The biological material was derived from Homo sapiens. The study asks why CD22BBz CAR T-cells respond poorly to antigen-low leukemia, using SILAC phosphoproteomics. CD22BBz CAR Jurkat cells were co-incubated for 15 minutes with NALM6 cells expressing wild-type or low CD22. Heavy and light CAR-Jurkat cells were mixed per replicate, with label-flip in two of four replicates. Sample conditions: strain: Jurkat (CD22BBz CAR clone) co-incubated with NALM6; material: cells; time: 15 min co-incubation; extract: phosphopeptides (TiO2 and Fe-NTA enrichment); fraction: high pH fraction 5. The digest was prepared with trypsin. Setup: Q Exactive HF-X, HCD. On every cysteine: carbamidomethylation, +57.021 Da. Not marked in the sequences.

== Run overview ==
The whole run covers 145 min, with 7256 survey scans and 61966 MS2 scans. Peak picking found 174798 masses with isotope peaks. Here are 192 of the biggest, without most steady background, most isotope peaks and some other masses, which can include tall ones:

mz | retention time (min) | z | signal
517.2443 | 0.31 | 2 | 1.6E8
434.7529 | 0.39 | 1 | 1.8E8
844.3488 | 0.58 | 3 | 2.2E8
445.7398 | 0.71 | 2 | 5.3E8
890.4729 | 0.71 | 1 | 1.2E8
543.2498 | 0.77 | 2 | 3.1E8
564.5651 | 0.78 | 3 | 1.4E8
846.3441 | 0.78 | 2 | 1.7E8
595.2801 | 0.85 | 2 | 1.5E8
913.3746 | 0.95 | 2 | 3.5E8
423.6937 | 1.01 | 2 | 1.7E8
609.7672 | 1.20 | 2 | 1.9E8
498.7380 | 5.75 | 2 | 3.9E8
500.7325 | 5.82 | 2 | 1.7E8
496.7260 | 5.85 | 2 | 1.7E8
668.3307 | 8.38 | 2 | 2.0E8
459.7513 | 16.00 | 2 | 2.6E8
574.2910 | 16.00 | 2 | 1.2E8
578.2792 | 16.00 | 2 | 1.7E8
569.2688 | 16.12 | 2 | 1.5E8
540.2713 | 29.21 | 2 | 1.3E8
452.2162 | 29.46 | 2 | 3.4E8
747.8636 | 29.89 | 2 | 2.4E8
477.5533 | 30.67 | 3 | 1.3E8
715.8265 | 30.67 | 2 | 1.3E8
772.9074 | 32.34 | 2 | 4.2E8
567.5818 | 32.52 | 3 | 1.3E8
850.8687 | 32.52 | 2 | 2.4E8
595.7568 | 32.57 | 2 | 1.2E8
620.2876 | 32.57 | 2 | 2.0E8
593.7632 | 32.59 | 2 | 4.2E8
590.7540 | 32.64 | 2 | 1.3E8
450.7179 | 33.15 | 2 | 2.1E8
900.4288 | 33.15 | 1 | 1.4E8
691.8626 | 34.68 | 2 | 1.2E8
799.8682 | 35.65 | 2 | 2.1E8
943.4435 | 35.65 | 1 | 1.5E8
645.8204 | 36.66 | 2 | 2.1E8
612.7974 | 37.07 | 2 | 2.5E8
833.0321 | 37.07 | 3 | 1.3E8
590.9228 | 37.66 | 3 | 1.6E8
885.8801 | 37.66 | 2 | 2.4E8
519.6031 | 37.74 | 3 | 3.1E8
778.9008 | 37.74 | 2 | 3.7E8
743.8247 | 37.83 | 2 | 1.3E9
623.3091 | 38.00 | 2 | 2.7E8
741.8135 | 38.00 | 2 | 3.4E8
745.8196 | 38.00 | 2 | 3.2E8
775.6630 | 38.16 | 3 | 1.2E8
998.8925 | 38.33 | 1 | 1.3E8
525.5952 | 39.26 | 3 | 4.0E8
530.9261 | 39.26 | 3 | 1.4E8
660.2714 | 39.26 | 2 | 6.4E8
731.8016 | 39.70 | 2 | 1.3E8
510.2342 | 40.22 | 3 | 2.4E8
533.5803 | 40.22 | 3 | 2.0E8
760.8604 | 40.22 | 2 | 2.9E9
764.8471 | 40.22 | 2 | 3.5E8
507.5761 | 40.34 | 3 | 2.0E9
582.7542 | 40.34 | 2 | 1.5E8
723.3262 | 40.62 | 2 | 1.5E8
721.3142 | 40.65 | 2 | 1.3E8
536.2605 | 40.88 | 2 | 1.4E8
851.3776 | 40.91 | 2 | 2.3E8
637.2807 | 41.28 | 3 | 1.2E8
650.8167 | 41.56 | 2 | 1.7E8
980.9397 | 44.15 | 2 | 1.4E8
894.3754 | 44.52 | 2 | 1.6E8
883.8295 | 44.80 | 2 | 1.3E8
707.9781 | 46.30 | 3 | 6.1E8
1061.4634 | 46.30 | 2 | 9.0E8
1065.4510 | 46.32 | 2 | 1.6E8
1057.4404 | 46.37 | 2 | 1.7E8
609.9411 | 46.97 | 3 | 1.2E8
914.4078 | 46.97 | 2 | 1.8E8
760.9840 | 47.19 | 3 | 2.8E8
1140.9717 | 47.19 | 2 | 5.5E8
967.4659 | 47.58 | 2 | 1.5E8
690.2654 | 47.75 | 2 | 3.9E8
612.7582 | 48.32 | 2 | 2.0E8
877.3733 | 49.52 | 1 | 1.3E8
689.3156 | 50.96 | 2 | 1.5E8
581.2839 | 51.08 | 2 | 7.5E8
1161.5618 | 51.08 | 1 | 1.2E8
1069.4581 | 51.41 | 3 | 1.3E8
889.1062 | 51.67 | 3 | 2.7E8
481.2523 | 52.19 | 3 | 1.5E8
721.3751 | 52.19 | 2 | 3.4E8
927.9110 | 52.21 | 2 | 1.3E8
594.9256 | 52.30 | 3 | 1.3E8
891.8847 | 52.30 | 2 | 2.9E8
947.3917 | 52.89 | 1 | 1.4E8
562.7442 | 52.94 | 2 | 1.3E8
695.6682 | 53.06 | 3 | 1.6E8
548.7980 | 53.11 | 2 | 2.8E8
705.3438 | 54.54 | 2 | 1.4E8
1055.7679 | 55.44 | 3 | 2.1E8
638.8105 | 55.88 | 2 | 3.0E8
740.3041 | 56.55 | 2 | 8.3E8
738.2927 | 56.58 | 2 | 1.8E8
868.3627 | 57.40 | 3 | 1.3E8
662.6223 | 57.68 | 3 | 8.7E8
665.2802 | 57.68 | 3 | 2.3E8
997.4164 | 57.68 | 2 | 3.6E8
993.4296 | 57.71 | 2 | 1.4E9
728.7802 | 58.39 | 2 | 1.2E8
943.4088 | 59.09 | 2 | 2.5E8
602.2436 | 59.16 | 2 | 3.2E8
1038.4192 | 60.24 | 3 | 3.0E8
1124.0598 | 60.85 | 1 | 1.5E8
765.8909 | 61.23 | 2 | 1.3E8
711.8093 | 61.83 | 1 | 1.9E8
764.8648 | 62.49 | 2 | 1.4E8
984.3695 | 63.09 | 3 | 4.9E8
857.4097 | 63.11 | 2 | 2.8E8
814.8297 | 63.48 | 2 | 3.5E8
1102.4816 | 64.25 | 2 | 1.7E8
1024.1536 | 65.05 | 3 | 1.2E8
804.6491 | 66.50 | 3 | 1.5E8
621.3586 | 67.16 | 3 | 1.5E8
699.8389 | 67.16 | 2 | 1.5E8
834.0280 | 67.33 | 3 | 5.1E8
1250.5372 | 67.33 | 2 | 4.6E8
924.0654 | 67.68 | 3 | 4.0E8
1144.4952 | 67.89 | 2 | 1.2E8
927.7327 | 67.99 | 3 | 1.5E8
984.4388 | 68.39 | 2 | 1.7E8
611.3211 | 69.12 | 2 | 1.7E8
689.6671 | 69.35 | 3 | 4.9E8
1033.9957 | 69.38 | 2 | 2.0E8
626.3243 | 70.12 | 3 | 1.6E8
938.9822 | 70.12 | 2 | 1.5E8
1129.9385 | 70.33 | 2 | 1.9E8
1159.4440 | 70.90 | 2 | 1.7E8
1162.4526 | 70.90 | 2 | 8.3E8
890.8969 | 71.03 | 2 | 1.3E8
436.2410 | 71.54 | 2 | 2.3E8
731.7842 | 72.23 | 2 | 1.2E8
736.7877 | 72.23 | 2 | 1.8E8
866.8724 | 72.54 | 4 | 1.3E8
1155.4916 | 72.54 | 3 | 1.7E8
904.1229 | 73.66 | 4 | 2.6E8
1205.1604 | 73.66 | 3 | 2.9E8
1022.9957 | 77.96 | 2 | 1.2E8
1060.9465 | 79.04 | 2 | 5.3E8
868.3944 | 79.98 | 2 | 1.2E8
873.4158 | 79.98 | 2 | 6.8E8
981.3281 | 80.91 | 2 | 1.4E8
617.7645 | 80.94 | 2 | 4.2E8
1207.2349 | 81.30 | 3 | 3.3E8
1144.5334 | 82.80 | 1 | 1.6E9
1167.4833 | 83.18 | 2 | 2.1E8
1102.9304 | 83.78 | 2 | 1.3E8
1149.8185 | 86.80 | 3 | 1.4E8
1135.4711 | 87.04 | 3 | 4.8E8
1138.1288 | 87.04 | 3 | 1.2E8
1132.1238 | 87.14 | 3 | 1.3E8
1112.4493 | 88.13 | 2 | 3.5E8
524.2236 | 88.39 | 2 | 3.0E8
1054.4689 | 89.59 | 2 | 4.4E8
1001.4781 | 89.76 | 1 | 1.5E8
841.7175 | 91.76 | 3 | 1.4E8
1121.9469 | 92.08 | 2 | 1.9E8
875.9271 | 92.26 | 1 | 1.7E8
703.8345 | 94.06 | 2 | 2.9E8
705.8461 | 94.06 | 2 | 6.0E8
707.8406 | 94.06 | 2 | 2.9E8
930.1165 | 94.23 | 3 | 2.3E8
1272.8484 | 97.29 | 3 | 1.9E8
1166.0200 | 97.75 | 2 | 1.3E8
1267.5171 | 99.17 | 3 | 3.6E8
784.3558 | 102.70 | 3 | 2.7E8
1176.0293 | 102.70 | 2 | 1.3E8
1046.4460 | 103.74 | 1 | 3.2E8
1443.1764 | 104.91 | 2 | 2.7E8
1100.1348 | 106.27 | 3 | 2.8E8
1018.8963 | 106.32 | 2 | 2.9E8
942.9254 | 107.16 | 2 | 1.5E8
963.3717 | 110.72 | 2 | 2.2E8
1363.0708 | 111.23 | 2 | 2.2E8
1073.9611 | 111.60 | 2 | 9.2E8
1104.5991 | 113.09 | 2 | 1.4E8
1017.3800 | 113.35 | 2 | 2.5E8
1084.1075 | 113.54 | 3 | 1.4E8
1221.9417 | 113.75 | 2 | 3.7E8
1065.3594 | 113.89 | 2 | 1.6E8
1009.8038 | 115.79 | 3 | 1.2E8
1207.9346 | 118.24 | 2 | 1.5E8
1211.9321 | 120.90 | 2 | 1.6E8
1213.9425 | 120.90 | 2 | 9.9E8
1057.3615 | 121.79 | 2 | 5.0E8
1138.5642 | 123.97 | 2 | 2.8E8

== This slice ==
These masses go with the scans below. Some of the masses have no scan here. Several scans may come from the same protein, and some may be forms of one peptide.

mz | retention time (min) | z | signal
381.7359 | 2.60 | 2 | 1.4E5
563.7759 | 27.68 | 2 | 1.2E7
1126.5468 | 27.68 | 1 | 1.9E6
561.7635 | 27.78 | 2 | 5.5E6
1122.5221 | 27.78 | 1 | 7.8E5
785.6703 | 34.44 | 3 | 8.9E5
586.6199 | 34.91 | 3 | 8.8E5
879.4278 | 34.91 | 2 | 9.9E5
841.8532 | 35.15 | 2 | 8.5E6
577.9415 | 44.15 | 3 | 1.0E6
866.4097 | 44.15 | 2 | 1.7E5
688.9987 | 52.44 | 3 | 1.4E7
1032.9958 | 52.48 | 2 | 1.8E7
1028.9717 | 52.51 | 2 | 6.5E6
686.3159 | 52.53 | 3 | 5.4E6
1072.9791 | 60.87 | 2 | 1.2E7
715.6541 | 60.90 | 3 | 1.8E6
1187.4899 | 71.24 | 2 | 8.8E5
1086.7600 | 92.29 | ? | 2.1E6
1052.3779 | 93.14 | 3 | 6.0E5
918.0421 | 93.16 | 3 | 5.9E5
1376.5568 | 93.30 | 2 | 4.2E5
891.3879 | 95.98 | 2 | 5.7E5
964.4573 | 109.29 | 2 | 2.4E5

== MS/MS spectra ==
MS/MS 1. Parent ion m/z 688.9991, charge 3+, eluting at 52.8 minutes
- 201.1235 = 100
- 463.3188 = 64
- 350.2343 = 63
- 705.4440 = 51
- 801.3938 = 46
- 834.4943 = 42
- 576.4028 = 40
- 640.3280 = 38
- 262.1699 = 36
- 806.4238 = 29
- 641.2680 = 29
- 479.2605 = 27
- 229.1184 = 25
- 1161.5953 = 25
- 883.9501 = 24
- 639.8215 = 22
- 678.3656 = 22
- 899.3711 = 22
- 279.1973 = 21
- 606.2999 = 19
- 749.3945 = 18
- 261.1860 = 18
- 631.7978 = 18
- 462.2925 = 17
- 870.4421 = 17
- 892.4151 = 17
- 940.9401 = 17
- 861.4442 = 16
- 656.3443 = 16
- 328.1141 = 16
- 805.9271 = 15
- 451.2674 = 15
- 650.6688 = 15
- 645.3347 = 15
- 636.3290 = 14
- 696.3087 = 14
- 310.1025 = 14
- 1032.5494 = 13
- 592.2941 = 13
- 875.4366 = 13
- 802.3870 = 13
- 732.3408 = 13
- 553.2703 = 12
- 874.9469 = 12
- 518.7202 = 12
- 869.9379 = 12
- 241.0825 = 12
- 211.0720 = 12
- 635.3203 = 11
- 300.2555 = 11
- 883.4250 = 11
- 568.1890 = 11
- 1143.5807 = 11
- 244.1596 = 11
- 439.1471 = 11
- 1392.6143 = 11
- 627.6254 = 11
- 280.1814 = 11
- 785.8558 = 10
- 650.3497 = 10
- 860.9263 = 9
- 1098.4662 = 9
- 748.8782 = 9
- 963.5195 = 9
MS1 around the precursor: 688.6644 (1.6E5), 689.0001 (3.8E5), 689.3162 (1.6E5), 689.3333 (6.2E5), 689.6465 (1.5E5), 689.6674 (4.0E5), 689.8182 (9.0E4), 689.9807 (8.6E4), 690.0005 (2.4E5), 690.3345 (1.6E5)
Putative peptide: SLK(+4)ESEQES(ph)EEEILAQK(+4) - 0.99
What each peak is: y2 279.20, y3 350.23, y4 463.32, y5 576.40, y6 705.44, y7 834.49, y8 963.52, b2 201.12, b4 462.29, b6 678.37, b7 806.42, y2-H2O 261.19, y2-NH3 262.17, y9-H3PO4 1032.55, y10-H3PO4 1161.60, y11-H3PO4^2+ 645.33, y15-H3PO4^2+ 883.95, b11-H3PO4^2+ 631.80, b12-H3PO4^2+ 696.31, parent-H3PO4^3+ 656.34

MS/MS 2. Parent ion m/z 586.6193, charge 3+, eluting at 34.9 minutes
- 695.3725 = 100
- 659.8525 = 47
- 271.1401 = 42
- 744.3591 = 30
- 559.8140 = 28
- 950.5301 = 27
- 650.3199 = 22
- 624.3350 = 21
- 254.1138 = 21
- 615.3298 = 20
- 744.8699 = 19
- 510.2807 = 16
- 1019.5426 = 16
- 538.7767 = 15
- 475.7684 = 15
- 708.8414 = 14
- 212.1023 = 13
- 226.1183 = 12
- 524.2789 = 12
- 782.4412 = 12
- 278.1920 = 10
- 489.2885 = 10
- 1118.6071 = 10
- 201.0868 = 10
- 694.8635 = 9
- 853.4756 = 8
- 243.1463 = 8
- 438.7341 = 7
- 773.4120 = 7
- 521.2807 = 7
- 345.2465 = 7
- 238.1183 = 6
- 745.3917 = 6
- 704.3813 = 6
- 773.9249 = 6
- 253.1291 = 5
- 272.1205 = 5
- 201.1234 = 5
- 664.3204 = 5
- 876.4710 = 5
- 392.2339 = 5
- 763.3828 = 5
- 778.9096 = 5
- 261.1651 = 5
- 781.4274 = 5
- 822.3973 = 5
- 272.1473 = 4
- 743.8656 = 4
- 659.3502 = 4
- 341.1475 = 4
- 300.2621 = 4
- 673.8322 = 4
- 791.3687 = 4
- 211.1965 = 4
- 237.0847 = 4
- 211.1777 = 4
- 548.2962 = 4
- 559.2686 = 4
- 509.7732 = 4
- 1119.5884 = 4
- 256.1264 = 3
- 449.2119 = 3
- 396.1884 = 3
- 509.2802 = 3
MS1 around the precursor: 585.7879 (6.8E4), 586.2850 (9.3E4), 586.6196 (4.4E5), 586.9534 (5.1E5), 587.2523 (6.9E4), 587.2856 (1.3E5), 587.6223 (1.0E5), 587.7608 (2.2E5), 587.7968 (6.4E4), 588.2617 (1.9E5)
Putative peptide: NGVAAEVS(ph)PAK(+4)EENPR(+6) - 0.99
What each peak is: y2 278.19, y3 392.23, y4 521.28, y5 650.32, y6 782.44, y7 853.48, y8 950.53, y8^2+ 475.77, y9^2+ 559.27, y12^2+ 708.84, y13^2+ 744.36, y15^2+ 822.40, b3 271.14, y2-NH3 261.17, y9-H3PO4 1019.54, y9-H3PO4^2+ 510.28, y10-H3PO4^2+ 559.81, y11-H3PO4^2+ 624.34, y11-H2O^2+ 664.32, y12-H3PO4^2+ 659.85, y13-H3PO4^2+ 695.37, y15-H3PO4^2+ 773.41, b3-H2O 253.13, b3-NH3 254.11, b5-NH3 396.19, a3 243.15, int(AE) 201.09, int(NP) 212.10, int(ENP) 341.15

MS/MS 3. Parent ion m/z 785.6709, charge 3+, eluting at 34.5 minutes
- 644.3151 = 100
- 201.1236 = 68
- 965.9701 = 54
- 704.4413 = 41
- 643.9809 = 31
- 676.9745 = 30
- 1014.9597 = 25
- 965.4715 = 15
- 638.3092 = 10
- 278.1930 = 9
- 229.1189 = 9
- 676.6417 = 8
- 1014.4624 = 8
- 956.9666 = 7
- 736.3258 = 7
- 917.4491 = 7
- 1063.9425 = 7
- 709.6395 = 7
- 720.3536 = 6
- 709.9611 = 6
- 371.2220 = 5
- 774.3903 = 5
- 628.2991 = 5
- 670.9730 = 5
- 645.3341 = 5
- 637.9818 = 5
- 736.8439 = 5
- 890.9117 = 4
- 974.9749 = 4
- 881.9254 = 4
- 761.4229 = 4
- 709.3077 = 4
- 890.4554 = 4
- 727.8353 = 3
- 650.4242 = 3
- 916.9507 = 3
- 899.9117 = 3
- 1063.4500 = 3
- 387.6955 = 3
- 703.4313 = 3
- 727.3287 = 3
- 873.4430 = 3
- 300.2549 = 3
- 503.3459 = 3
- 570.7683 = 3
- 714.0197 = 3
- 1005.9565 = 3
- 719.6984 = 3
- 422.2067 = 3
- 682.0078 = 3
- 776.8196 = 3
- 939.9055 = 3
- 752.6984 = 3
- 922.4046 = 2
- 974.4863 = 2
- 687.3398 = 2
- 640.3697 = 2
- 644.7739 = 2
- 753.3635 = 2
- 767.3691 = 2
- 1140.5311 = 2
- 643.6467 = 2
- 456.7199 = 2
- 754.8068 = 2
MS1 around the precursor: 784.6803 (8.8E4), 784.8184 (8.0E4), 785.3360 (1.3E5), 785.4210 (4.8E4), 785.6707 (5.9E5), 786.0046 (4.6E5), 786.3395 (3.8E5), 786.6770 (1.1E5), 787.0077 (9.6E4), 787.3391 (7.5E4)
Putative peptide: DLPAQR(+6)GEES(ph)S(ph)EEEEK(+4)GYK(+4) - 0.75
What each peak is: y3 371.22, y4 503.35, y6 761.42, y7 890.46, y17^2+ 1063.94, b2 229.12, b8 873.44, y17-H3PO4^2+ 1014.96, a2 201.12, int(PAQR(+6)GE) 645.33

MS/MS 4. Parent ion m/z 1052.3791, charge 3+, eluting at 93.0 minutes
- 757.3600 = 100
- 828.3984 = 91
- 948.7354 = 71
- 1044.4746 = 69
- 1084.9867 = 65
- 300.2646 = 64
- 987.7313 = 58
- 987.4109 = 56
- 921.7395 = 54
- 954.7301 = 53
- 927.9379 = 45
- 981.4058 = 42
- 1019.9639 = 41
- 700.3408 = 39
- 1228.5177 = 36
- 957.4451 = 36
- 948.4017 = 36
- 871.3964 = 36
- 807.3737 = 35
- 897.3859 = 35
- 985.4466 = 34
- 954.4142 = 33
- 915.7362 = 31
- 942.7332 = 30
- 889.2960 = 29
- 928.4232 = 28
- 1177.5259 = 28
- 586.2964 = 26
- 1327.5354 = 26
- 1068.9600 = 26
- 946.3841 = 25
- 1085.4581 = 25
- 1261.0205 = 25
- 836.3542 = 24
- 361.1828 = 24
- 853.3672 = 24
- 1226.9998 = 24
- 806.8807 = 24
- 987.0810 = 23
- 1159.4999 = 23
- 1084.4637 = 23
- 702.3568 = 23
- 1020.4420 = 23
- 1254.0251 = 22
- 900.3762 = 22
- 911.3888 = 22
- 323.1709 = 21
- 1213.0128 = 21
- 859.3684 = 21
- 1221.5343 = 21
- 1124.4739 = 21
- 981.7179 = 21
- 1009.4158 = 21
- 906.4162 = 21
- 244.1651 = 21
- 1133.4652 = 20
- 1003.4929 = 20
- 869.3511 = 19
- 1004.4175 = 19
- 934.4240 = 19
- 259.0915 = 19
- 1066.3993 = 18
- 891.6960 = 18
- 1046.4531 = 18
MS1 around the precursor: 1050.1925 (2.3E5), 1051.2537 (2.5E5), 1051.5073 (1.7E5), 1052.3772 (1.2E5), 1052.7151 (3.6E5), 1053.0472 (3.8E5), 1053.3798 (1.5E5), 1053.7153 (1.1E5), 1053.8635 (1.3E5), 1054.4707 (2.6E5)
Putative peptide: LGS(ph)TS(ph)GEES(ph)DLEREVS(ph)DSEAGGGPQGER - 0.45 or LGST(ph)S(ph)GEES(ph)DLEREVS(ph)DSEAGGGPQGER - 0.25 or LGS(ph)T(ph)SGEES(ph)DLEREVS(ph)DSEAGGGPQGER - 0.25
Localization is not certain.
What each peak is for the first candidate: y3 361.18, y5 586.30, y7 700.34, y8 757.36, y9 828.40, y10 957.45, y11 1044.47, y12 1159.50, y13-H3PO4 1228.52, y17-H3PO4^2+ 871.40, y18-H3PO4^2+ 927.94, y19-H3PO4^2+ 985.45, y21-H3PO4^2+ 1133.47

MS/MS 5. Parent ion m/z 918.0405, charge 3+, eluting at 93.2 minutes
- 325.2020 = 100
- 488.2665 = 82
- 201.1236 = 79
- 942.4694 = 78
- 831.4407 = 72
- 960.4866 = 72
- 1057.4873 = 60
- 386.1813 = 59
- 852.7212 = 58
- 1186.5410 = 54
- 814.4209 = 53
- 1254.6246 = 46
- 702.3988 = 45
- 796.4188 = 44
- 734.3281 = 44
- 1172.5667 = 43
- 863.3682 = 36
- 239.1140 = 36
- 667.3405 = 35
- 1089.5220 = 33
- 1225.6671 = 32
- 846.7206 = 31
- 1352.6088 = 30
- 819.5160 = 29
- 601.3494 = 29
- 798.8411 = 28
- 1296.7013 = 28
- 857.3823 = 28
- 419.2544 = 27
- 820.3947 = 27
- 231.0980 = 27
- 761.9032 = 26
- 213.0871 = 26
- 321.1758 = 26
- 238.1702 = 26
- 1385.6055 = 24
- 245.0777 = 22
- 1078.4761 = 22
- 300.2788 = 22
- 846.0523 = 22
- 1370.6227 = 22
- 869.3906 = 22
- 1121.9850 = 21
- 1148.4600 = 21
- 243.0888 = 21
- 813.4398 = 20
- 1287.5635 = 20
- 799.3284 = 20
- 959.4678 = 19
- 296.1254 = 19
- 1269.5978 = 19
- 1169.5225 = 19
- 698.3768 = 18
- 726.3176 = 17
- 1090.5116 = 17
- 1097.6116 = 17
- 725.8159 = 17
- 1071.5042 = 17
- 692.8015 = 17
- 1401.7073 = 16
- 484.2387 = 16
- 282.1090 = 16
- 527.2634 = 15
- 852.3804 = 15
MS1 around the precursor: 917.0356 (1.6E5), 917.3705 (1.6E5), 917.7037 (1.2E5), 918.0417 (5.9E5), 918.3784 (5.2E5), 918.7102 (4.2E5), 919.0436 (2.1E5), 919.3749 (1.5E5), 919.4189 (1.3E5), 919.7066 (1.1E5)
Putative peptide: SLLSHEFQDET(ph)DT(ph)EEETLYSSK(+4) - 0.99
What each peak is: y2 238.17, y3 325.20, y4 488.27, y5 601.35, y6 702.40, y7 831.44, y8 960.49, y9 1089.52, b2 201.12, b6 667.34, b8 942.47, b9 1057.49, b10 1186.54, y10-H3PO4 1172.57, y13-H3PO4^2+ 799.33, b10-NH3 1169.52, b12-H3PO4^2+ 692.80, int(ET-H2O) 213.09, int(ET) 231.10, int(DE) 245.08

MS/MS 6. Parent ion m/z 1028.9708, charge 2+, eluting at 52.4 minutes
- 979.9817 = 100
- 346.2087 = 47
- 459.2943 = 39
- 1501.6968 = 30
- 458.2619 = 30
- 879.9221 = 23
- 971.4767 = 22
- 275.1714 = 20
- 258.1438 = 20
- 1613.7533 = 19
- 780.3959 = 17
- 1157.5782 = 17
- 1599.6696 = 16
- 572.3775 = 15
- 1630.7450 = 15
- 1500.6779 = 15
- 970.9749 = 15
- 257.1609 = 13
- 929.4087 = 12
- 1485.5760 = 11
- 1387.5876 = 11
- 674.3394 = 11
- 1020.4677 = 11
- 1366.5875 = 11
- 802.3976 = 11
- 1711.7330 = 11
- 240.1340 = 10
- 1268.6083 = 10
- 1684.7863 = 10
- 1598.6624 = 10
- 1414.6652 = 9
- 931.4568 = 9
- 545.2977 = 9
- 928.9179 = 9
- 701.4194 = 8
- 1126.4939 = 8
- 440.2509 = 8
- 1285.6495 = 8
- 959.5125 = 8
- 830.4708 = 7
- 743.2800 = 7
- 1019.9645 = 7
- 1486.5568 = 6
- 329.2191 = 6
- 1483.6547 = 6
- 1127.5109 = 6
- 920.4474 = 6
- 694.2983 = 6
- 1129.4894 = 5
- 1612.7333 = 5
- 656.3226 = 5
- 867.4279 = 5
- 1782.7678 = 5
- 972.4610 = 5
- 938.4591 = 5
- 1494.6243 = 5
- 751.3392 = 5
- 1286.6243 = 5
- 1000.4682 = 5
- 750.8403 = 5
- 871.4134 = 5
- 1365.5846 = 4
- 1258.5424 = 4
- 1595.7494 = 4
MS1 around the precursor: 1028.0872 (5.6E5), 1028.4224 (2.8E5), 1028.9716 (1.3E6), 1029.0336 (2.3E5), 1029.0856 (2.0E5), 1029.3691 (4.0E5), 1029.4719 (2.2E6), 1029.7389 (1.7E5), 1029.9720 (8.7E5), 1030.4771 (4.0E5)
Putative peptide: SLKESEQES(ph)EEEILAQK - 0.99
What each peak is: y2 275.17, y3 346.21, y4 459.29, y5 572.38, y6 701.42, y7 830.47, y8 959.51, y9 1126.49, y13 1599.67, y15^2+ 928.92, b3 329.22, b4 458.26, b5 545.30, b6 674.34, b7 802.40, b12 1485.58, b12^2+ 743.28, b13 1598.66, b14 1711.73, b15 1782.77, y2-H2O 257.16, y2-NH3 258.14, y10-H3PO4 1157.58, y11-H3PO4 1285.65, y11-H2O 1365.58, y11-NH3 1366.59, y12-H3PO4 1414.67, y12-H2O 1494.62, y13-H3PO4 1501.70, y14-H3PO4 1630.75, y15-H3PO4^2+ 879.92, b4-H2O 440.25, b6-H2O 656.32, b9-H3PO4 1000.47, b10-H3PO4 1129.49, b11-H3PO4 1258.54, b12-H3PO4 1387.59, b12-H3PO4^2+ 694.30, b13-H3PO4 1500.68, b13-H3PO4^2+ 750.84, b14-H3PO4 1613.75, b15-H3PO4 1684.79, parent-H3PO4^2+ 979.98, parent-H2O^2+ 1019.96, parent-NH3^2+ 1020.47, b13-H3PO4^2+ isotope 751.34

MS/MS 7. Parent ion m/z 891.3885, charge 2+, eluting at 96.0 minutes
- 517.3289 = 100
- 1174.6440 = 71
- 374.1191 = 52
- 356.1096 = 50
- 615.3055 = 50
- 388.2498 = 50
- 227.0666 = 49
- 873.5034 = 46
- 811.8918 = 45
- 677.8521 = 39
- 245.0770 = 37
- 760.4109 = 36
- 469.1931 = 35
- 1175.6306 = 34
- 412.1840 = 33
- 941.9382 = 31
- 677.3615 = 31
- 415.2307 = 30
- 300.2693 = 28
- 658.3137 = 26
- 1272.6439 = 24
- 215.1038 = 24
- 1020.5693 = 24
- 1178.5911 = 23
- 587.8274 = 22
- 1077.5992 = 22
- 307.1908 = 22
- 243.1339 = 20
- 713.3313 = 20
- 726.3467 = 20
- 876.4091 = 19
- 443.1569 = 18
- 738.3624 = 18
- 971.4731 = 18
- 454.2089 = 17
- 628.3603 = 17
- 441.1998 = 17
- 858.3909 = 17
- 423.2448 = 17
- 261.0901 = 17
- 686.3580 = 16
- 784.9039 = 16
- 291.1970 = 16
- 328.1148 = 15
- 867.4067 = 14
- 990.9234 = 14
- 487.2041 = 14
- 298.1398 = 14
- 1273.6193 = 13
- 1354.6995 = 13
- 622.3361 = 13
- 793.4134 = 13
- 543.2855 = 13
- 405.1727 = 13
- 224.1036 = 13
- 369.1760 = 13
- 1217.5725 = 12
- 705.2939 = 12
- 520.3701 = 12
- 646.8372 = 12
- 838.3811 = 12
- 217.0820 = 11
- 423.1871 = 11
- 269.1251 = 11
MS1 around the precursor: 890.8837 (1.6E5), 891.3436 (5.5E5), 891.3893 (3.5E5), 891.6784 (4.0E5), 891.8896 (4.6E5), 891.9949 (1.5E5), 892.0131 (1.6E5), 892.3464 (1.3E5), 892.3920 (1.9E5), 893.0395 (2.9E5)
Putative peptide: DVQS(ph)PGFLNEPLSS(ph)K(+4) - 0.70 or DVQS(ph)PGFLNEPLS(ph)SK(+4) - 0.30
Localization is not certain.
What each peak is for the first candidate: y3 405.17, y5 615.31, y7 858.39, y8 971.47, b2 215.10, y3-H3PO4 307.19, y5-H3PO4 517.33, y6-H2O 726.35, y7-H3PO4 760.41, y8-H3PO4 873.50, y9-H3PO4 1020.57, y10-H3PO4 1077.60, y11-H3PO4 1174.64, y11-H3PO4^2+ 587.83, b4-H3PO4 412.18, b7-H3PO4 713.33

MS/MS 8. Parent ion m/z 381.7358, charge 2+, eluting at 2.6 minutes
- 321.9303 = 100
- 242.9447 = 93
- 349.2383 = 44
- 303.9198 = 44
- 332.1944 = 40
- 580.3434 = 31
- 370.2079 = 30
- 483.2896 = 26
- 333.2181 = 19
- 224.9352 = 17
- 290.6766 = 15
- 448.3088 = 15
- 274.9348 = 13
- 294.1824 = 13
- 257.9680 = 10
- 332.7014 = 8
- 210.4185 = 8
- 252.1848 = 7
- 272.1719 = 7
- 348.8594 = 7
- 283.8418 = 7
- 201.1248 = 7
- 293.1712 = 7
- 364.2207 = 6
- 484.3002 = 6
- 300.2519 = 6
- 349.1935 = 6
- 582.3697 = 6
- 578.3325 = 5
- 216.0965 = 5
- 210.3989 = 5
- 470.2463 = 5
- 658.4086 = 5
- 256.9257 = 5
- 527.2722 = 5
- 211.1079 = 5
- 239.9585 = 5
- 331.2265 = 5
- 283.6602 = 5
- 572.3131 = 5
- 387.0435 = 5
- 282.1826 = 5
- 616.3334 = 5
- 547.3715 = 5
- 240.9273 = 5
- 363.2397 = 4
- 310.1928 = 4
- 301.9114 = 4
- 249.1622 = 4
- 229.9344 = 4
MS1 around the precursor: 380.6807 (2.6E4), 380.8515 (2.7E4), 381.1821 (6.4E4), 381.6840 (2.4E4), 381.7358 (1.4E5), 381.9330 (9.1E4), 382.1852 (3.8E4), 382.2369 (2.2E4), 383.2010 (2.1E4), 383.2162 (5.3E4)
Putative peptide: NTVVPTK(+4) - 0.70
What each peak is: y2 252.18, y3 349.24, y4 448.31, y5 547.37, b2 216.10, y3-H2O 331.23

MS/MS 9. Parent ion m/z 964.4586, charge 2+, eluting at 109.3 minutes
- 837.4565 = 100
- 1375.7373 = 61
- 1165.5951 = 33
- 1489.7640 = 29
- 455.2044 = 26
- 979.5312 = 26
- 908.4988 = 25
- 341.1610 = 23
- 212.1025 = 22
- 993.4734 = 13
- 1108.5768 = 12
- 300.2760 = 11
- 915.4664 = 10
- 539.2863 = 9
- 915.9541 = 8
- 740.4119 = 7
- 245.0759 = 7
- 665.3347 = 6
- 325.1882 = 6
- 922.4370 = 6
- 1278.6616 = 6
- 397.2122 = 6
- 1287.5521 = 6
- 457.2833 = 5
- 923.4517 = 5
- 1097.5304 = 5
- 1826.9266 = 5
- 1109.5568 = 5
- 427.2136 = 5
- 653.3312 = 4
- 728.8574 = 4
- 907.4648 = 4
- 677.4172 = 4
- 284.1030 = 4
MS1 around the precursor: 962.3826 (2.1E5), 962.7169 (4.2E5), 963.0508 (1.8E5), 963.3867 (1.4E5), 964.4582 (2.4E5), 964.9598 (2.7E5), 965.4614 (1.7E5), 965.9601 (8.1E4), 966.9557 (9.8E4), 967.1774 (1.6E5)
Putative peptide: T(ph)AWNPLGEAAPPGELYR(+6) - 0.99
What each peak is: y3 457.28, y6 740.41, y7 837.46, y8 908.50, y9 979.53, y10 1108.58, y11 1165.60, y12 1278.66, y13 1375.74, y14 1489.76, b3-H3PO4 341.16, b4-H3PO4 455.20, b6-H3PO4 665.33, b9-H3PO4 922.44, b10-H3PO4 993.47, parent-H3PO4^2+ 915.47, int(NP) 212.10, int(NPL) 325.19, int(PLGEAA) 539.29

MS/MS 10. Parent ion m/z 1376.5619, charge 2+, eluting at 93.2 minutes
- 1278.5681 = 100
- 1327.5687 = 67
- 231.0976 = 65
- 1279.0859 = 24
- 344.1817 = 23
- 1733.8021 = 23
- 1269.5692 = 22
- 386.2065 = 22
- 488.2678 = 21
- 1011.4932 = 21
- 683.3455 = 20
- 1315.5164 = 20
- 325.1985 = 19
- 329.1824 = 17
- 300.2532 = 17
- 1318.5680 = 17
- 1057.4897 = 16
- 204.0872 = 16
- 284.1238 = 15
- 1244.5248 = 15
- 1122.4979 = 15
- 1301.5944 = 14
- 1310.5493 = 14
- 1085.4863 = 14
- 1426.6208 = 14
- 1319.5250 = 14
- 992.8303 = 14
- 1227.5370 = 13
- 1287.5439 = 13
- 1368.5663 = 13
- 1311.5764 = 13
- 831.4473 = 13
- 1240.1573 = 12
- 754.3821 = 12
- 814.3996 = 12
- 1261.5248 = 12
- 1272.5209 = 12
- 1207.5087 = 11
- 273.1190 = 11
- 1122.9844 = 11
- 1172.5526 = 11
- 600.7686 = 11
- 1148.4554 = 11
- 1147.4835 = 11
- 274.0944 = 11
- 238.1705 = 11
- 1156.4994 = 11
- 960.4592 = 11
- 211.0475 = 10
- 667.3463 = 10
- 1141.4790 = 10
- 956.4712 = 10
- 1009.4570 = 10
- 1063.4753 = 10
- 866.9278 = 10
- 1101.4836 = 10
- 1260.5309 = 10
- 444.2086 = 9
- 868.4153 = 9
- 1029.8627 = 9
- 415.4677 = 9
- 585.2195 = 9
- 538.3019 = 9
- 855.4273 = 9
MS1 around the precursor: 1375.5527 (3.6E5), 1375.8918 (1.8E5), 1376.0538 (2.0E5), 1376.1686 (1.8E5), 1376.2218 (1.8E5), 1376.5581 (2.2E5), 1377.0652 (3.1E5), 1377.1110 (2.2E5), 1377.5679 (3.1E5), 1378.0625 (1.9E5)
Same neutral mass as scan 5, at another charge and at about the same time. The peaks in common include that scan's b6, b9, y2, y3, y4 and y7.
Putative peptide: SLLSHEFQDET(ph)DT(ph)EEETLYSSK(+4) - 0.85 or SLLSHEFQDET(ph)DTEEET(ph)LYSSK(+4) - 0.05
Localization is not certain.
What each peak is for the first candidate: y2 238.17, y3 325.20, y4 488.27, y7 831.45, b5 538.30, b6 667.35, b7 814.40, b9 1057.49, y10-H3PO4 1172.55, y11-NH3 1368.57, b11-H3PO4 1269.57, parent-H3PO4^2+ 1327.57, int(ETL) 344.18

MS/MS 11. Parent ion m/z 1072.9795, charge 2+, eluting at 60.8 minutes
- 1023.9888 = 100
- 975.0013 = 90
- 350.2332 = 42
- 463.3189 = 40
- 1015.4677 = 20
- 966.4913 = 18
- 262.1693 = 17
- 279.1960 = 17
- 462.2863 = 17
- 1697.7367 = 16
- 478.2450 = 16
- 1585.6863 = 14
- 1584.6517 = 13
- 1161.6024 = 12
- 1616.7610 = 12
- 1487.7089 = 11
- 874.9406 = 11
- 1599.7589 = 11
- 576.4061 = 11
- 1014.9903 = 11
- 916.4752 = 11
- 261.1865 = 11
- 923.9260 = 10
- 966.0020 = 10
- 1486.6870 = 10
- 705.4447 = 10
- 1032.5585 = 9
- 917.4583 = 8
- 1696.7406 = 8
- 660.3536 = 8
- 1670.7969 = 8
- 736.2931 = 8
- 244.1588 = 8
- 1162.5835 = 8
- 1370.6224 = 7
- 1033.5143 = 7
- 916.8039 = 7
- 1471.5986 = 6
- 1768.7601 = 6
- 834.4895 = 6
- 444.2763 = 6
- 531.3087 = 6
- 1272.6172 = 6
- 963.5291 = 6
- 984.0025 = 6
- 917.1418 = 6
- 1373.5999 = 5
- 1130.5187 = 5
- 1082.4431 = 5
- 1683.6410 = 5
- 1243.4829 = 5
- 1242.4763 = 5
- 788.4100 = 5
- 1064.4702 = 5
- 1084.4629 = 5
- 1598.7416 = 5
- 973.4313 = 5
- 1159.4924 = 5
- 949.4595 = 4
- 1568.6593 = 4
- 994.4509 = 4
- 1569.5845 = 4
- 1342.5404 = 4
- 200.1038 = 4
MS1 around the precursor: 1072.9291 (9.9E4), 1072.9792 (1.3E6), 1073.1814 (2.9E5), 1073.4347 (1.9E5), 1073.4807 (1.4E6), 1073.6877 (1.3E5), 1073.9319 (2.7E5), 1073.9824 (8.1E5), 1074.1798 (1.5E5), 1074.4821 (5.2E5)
Compared with scan 1, this peptide measures about 79.97 Da heavier. The peaks in common include that scan's b4, y2, y3, y4, y5, y6, y7 and y8.
Putative peptide: SLK(+4)ES(ph)EQES(ph)EEEILAQK(+4) - 0.99
What each peak is: y2 279.20, y3 350.23, y4 463.32, y5 576.41, y6 705.44, y7 834.49, y8 963.53, y9 1130.52, b4 462.29, y2-H2O 261.19, y2-NH3 262.17, y9-H3PO4 1032.56, y10-H3PO4 1161.60, y11-NH3 1370.62, y13-H3PO4 1585.69, y15-H3PO4^2+ 923.93, b4-H2O 444.28, b5-H3PO4 531.31, b6-H3PO4 660.35, b7-H3PO4 788.41, b8-H3PO4 917.46, b9-H3PO4 1084.46, b11-H3PO4 1342.54, b12-H3PO4 1471.60, b12-H3PO4^2+ 736.29, b13-H3PO4 1584.65, b14-H3PO4 1697.74, b15-H3PO4 1768.76, parent-H3PO4^2+ 1023.99, parent-NH3^2+ 1064.47, int(AQ) 200.10

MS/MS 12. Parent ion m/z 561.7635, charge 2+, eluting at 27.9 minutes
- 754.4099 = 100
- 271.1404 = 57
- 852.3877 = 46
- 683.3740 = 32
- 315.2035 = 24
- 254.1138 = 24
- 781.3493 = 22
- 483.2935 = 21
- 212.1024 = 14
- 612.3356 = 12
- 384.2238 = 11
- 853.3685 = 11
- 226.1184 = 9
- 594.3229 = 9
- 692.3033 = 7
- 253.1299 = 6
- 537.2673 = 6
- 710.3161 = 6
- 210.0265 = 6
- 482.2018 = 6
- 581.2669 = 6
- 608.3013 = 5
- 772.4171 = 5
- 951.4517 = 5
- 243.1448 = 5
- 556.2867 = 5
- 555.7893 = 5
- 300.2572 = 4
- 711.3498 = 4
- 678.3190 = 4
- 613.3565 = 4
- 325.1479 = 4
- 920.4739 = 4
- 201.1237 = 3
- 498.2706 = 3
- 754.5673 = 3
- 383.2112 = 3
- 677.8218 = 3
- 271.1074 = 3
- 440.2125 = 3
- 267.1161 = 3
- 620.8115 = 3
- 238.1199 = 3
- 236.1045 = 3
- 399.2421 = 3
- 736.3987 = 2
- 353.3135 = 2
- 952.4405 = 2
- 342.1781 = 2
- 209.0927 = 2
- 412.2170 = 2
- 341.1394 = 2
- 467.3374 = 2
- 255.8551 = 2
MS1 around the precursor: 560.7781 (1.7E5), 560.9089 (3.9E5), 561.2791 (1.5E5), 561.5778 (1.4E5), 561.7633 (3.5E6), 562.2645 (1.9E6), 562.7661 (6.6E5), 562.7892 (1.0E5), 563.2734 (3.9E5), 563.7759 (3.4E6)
Putative peptide: NGVAAEVS(ph)PAK - 0.99
What each peak is: y3 315.20, y4 482.20, y5 581.27, y6 710.32, y7 781.35, y8 852.39, y9 951.45, b3 271.14, b4 342.18, y2-NH3 201.12, y4-H3PO4 384.22, y5-H3PO4 483.29, y6-H3PO4 612.34, y6-H2O 692.30, y7-H3PO4 683.37, y8-H3PO4 754.41, b3-H2O 253.13, b3-NH3 254.11, b4-NH3 325.15, a3 243.14

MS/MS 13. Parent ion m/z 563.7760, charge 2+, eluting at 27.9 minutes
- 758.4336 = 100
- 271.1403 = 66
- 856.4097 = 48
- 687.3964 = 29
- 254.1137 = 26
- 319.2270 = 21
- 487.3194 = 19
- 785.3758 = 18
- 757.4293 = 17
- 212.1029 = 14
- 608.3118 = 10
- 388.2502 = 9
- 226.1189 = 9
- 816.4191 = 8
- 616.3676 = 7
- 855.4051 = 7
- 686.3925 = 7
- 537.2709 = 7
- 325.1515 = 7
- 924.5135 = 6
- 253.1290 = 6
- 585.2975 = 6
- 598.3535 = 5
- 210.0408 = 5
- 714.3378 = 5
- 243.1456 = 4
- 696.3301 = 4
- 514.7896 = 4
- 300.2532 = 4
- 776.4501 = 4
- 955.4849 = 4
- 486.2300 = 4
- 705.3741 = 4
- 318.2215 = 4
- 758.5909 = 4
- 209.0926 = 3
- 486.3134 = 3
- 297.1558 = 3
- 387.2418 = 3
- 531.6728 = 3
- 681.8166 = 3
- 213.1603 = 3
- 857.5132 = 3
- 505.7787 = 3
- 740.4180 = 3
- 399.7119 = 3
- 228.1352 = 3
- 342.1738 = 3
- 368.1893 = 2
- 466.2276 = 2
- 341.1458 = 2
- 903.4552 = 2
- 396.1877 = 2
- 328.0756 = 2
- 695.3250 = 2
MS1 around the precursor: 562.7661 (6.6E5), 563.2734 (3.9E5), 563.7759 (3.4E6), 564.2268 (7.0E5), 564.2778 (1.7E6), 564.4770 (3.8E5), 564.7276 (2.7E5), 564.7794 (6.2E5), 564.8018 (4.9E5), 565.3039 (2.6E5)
Compared with scan 12, this peptide measures about 4.02 Da heavier. Recurring here: that scan's b3 and b4. Shifted by that mass: scan 12's y3 to 319.23, y4 to 486.23, y5 to 585.30, y6 to 714.34, y7 to 785.38.
Putative peptide: NGVAAEVS(ph)PAK(+4) - 0.99
What each peak is: y3 319.23, y4 486.23, y5 585.30, y6 714.34, y7 785.38, y8 856.41, y9 955.48, b3 271.14, b4 342.17, y4-H3PO4 388.25, y5-H3PO4 487.32, y6-H3PO4 616.37, y6-H2O 696.33, y7-H3PO4 687.40, y8-H3PO4 758.43, y9-H3PO4 857.51, b3-H2O 253.13, b3-NH3 254.11, b4-NH3 325.15, b5-NH3 396.19, a3 243.15, parent-H3PO4^2+ 514.79, int(GVA) 228.14

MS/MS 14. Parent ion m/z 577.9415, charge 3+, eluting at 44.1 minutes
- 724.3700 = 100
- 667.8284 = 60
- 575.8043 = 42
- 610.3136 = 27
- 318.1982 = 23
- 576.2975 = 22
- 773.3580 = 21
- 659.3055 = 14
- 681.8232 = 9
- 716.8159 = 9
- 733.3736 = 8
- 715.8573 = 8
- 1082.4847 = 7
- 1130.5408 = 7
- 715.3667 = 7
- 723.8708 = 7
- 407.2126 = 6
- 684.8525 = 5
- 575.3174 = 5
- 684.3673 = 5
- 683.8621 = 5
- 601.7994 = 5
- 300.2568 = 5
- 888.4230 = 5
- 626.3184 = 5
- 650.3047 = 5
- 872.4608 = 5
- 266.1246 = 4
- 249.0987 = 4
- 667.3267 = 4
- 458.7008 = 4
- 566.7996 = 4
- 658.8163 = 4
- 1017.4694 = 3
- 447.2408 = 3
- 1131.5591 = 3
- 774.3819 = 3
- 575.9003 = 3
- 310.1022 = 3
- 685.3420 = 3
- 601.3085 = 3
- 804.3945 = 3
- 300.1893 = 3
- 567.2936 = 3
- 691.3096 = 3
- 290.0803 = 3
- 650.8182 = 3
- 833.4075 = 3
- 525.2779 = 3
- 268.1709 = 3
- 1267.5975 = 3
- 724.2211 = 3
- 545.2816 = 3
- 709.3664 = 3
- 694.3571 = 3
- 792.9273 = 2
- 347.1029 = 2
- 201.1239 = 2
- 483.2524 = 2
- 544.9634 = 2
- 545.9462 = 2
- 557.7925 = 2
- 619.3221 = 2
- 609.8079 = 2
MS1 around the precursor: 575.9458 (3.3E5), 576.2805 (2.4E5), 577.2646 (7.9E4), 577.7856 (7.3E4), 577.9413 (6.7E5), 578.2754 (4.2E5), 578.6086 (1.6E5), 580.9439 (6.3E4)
Putative peptide: SVLDS(ph)PSR(+6)LDEEHR(+6) - 0.98
What each peak is: y2 318.20, y3 447.24, y5 691.31, y6 804.39, y9^2+ 575.80, y10^2+ 659.31, y11^2+ 716.82, y12^2+ 773.36, b3 300.19, y9-H2O^2+ 566.80, y9-NH3^2+ 567.29, y10-H3PO4^2+ 610.31, y11-H3PO4^2+ 667.83, y12-H3PO4^2+ 724.37, parent-H3PO4^3+ 545.28

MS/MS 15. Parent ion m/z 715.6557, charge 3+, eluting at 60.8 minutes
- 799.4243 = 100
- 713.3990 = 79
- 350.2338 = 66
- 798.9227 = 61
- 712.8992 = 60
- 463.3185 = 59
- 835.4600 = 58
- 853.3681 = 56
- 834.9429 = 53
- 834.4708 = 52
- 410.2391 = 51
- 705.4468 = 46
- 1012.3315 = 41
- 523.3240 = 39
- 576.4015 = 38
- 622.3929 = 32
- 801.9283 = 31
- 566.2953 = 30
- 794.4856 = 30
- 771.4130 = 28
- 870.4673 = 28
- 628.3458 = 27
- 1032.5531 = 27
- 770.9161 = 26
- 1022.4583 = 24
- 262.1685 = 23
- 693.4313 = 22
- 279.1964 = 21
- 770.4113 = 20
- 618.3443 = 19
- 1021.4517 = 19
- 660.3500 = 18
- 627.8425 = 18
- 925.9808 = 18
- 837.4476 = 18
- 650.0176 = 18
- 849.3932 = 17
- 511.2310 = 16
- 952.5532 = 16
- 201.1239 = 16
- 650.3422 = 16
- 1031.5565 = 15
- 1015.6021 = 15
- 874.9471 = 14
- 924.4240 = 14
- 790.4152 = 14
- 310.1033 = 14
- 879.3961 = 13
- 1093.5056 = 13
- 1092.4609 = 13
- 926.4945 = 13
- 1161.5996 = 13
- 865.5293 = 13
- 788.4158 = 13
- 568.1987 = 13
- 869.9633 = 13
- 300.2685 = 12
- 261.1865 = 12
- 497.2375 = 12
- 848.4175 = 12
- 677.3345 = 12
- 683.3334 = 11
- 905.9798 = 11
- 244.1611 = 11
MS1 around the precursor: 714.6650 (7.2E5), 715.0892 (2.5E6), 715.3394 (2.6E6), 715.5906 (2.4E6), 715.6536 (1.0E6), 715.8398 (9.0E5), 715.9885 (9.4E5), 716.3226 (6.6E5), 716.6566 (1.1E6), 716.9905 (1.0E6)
Same neutral mass as scan 11, at another charge and at about the same time. The peaks in common include scan 11's y2, y3, y4, y5 and y6.
Putative peptide: SLK(+4)ES(ph)EQES(ph)EEEILAQK(+4) - 0.85 or S(ph)LK(+4)ESEQES(ph)EEEILAQK(+4) - 0.15
Localization is not certain.
What each peak is for the first candidate: y2 279.20, y3 350.23, y4 463.32, y5 576.40, y6 705.45, b2 201.12, y2-H2O 261.19, y2-NH3 262.17, y9-H3PO4 1032.55, y10-H3PO4 1161.60, b6-H3PO4 660.35, b7-H3PO4 788.42

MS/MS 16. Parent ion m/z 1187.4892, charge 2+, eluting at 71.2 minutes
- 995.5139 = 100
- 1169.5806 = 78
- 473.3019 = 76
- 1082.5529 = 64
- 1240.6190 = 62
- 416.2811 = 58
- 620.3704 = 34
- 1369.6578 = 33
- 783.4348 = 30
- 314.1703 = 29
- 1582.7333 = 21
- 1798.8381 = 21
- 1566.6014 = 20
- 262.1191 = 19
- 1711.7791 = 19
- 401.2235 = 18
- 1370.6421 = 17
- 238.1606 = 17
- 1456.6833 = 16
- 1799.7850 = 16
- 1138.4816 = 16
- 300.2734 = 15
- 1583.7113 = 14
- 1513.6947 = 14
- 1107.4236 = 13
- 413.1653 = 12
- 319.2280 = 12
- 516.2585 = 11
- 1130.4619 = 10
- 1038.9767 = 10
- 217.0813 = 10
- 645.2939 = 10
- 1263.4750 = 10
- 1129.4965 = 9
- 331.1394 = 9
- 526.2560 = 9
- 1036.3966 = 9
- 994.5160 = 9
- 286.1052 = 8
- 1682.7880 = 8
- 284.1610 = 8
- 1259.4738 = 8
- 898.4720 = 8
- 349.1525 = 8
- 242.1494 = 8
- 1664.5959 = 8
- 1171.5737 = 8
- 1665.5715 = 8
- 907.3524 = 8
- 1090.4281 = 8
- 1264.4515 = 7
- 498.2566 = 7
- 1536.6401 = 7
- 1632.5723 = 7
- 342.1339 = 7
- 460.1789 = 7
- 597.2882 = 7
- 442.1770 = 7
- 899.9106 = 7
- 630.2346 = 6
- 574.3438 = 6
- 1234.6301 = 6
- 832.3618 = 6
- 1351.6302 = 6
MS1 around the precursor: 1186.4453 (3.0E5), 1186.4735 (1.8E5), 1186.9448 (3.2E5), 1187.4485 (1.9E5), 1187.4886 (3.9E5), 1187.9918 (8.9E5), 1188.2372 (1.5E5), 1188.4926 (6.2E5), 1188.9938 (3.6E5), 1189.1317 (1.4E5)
Putative peptide: FNSESES(ph)GSEASSPDYFGPPAK(+4) - 0.70 or FNSES(ph)ESGSEASSPDYFGPPAK(+4) - 0.25
Localization is not certain.
What each peak is for the first candidate: y3 319.23, y4 416.28, y5 473.30, y6 620.37, y7 783.43, y9 995.51, y10 1082.55, y11 1169.58, y12 1240.62, y13 1369.66, y14 1456.68, b2 262.12, b3 349.15, y16-H3PO4 1582.73, y17-H3PO4 1711.78, y18-H3PO4^2+ 899.91, b3-H2O 331.14, b4-H2O 460.18, b9-H3PO4 907.35, b11-H3PO4 1107.42, int(SE) 217.08

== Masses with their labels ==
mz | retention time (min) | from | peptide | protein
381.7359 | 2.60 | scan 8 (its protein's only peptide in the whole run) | NTVVPTK(+4) (uncertain) | HSPA5, if the peptide is right (rests on one peptide)
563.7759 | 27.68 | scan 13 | NGVAAEVS(ph)PAK(+4) | HIRIP3
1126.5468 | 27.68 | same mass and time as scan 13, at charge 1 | NGVAAEVS(ph)PAK(+4) | HIRIP3
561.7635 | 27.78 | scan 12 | NGVAAEVS(ph)PAK | HIRIP3
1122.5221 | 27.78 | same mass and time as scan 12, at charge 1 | NGVAAEVS(ph)PAK | HIRIP3
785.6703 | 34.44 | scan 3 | DLPAQR(+6)GEES(ph)S(ph)EEEEK(+4)GYK(+4) (uncertain) | HIRIP3, if the peptide is right
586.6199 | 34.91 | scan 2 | NGVAAEVS(ph)PAK(+4)EENPR(+6) | HIRIP3
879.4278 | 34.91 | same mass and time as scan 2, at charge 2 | NGVAAEVS(ph)PAK(+4)EENPR(+6) | HIRIP3
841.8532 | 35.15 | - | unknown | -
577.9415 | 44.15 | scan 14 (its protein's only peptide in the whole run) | SVLDS(ph)PSR(+6)LDEEHR(+6) | DTNB (or a close relative) (rests on one peptide)
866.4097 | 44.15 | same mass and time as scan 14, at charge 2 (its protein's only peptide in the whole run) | SVLDS(ph)PSR(+6)LDEEHR(+6) | DTNB (or a close relative) (rests on one peptide)
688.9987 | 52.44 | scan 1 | SLK(+4)ESEQES(ph)EEEILAQK(+4) | HIRIP3
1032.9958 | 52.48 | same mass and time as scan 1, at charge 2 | SLK(+4)ESEQES(ph)EEEILAQK(+4) | HIRIP3
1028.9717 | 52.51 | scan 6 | SLKESEQES(ph)EEEILAQK | HIRIP3
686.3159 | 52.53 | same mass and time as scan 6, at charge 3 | SLKESEQES(ph)EEEILAQK | HIRIP3
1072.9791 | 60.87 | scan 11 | SLK(+4)ES(ph)EQES(ph)EEEILAQK(+4) | HIRIP3
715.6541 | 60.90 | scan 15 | SLK(+4)ES(ph)EQES(ph)EEEILAQK(+4) (site uncertain) | HIRIP3
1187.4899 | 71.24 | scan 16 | FNSESES(ph)GSEASSPDYFGPPAK(+4) (site uncertain) | HIRIP3
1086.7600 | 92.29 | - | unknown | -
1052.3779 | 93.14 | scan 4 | LGS(ph)TS(ph)GEES(ph)DLEREVS(ph)DSEAGGGPQGER (site uncertain) | HIRIP3
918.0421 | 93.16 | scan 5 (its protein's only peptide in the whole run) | SLLSHEFQDET(ph)DT(ph)EEETLYSSK(+4) | CPD (rests on one peptide)
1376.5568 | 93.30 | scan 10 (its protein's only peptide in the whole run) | SLLSHEFQDET(ph)DT(ph)EEETLYSSK(+4) (site uncertain) | CPD (rests on one peptide)
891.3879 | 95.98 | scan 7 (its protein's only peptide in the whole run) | DVQS(ph)PGFLNEPLSS(ph)K(+4) (site uncertain) | KNL1 (rests on one peptide)
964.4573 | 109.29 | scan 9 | T(ph)AWNPLGEAAPPGELYR(+6) | HIRIP3

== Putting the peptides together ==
- Scans 1, 2, 4, 6, 9, 11, 12, 13, 15 and 16: 6 peptides of HIRA-interacting protein 3 (HIRIP3, Q9BW71). These scans cover residues 96-133, 219-235, 355-382 and 509-525 of its 556 residues. Scan 3 may belong here too.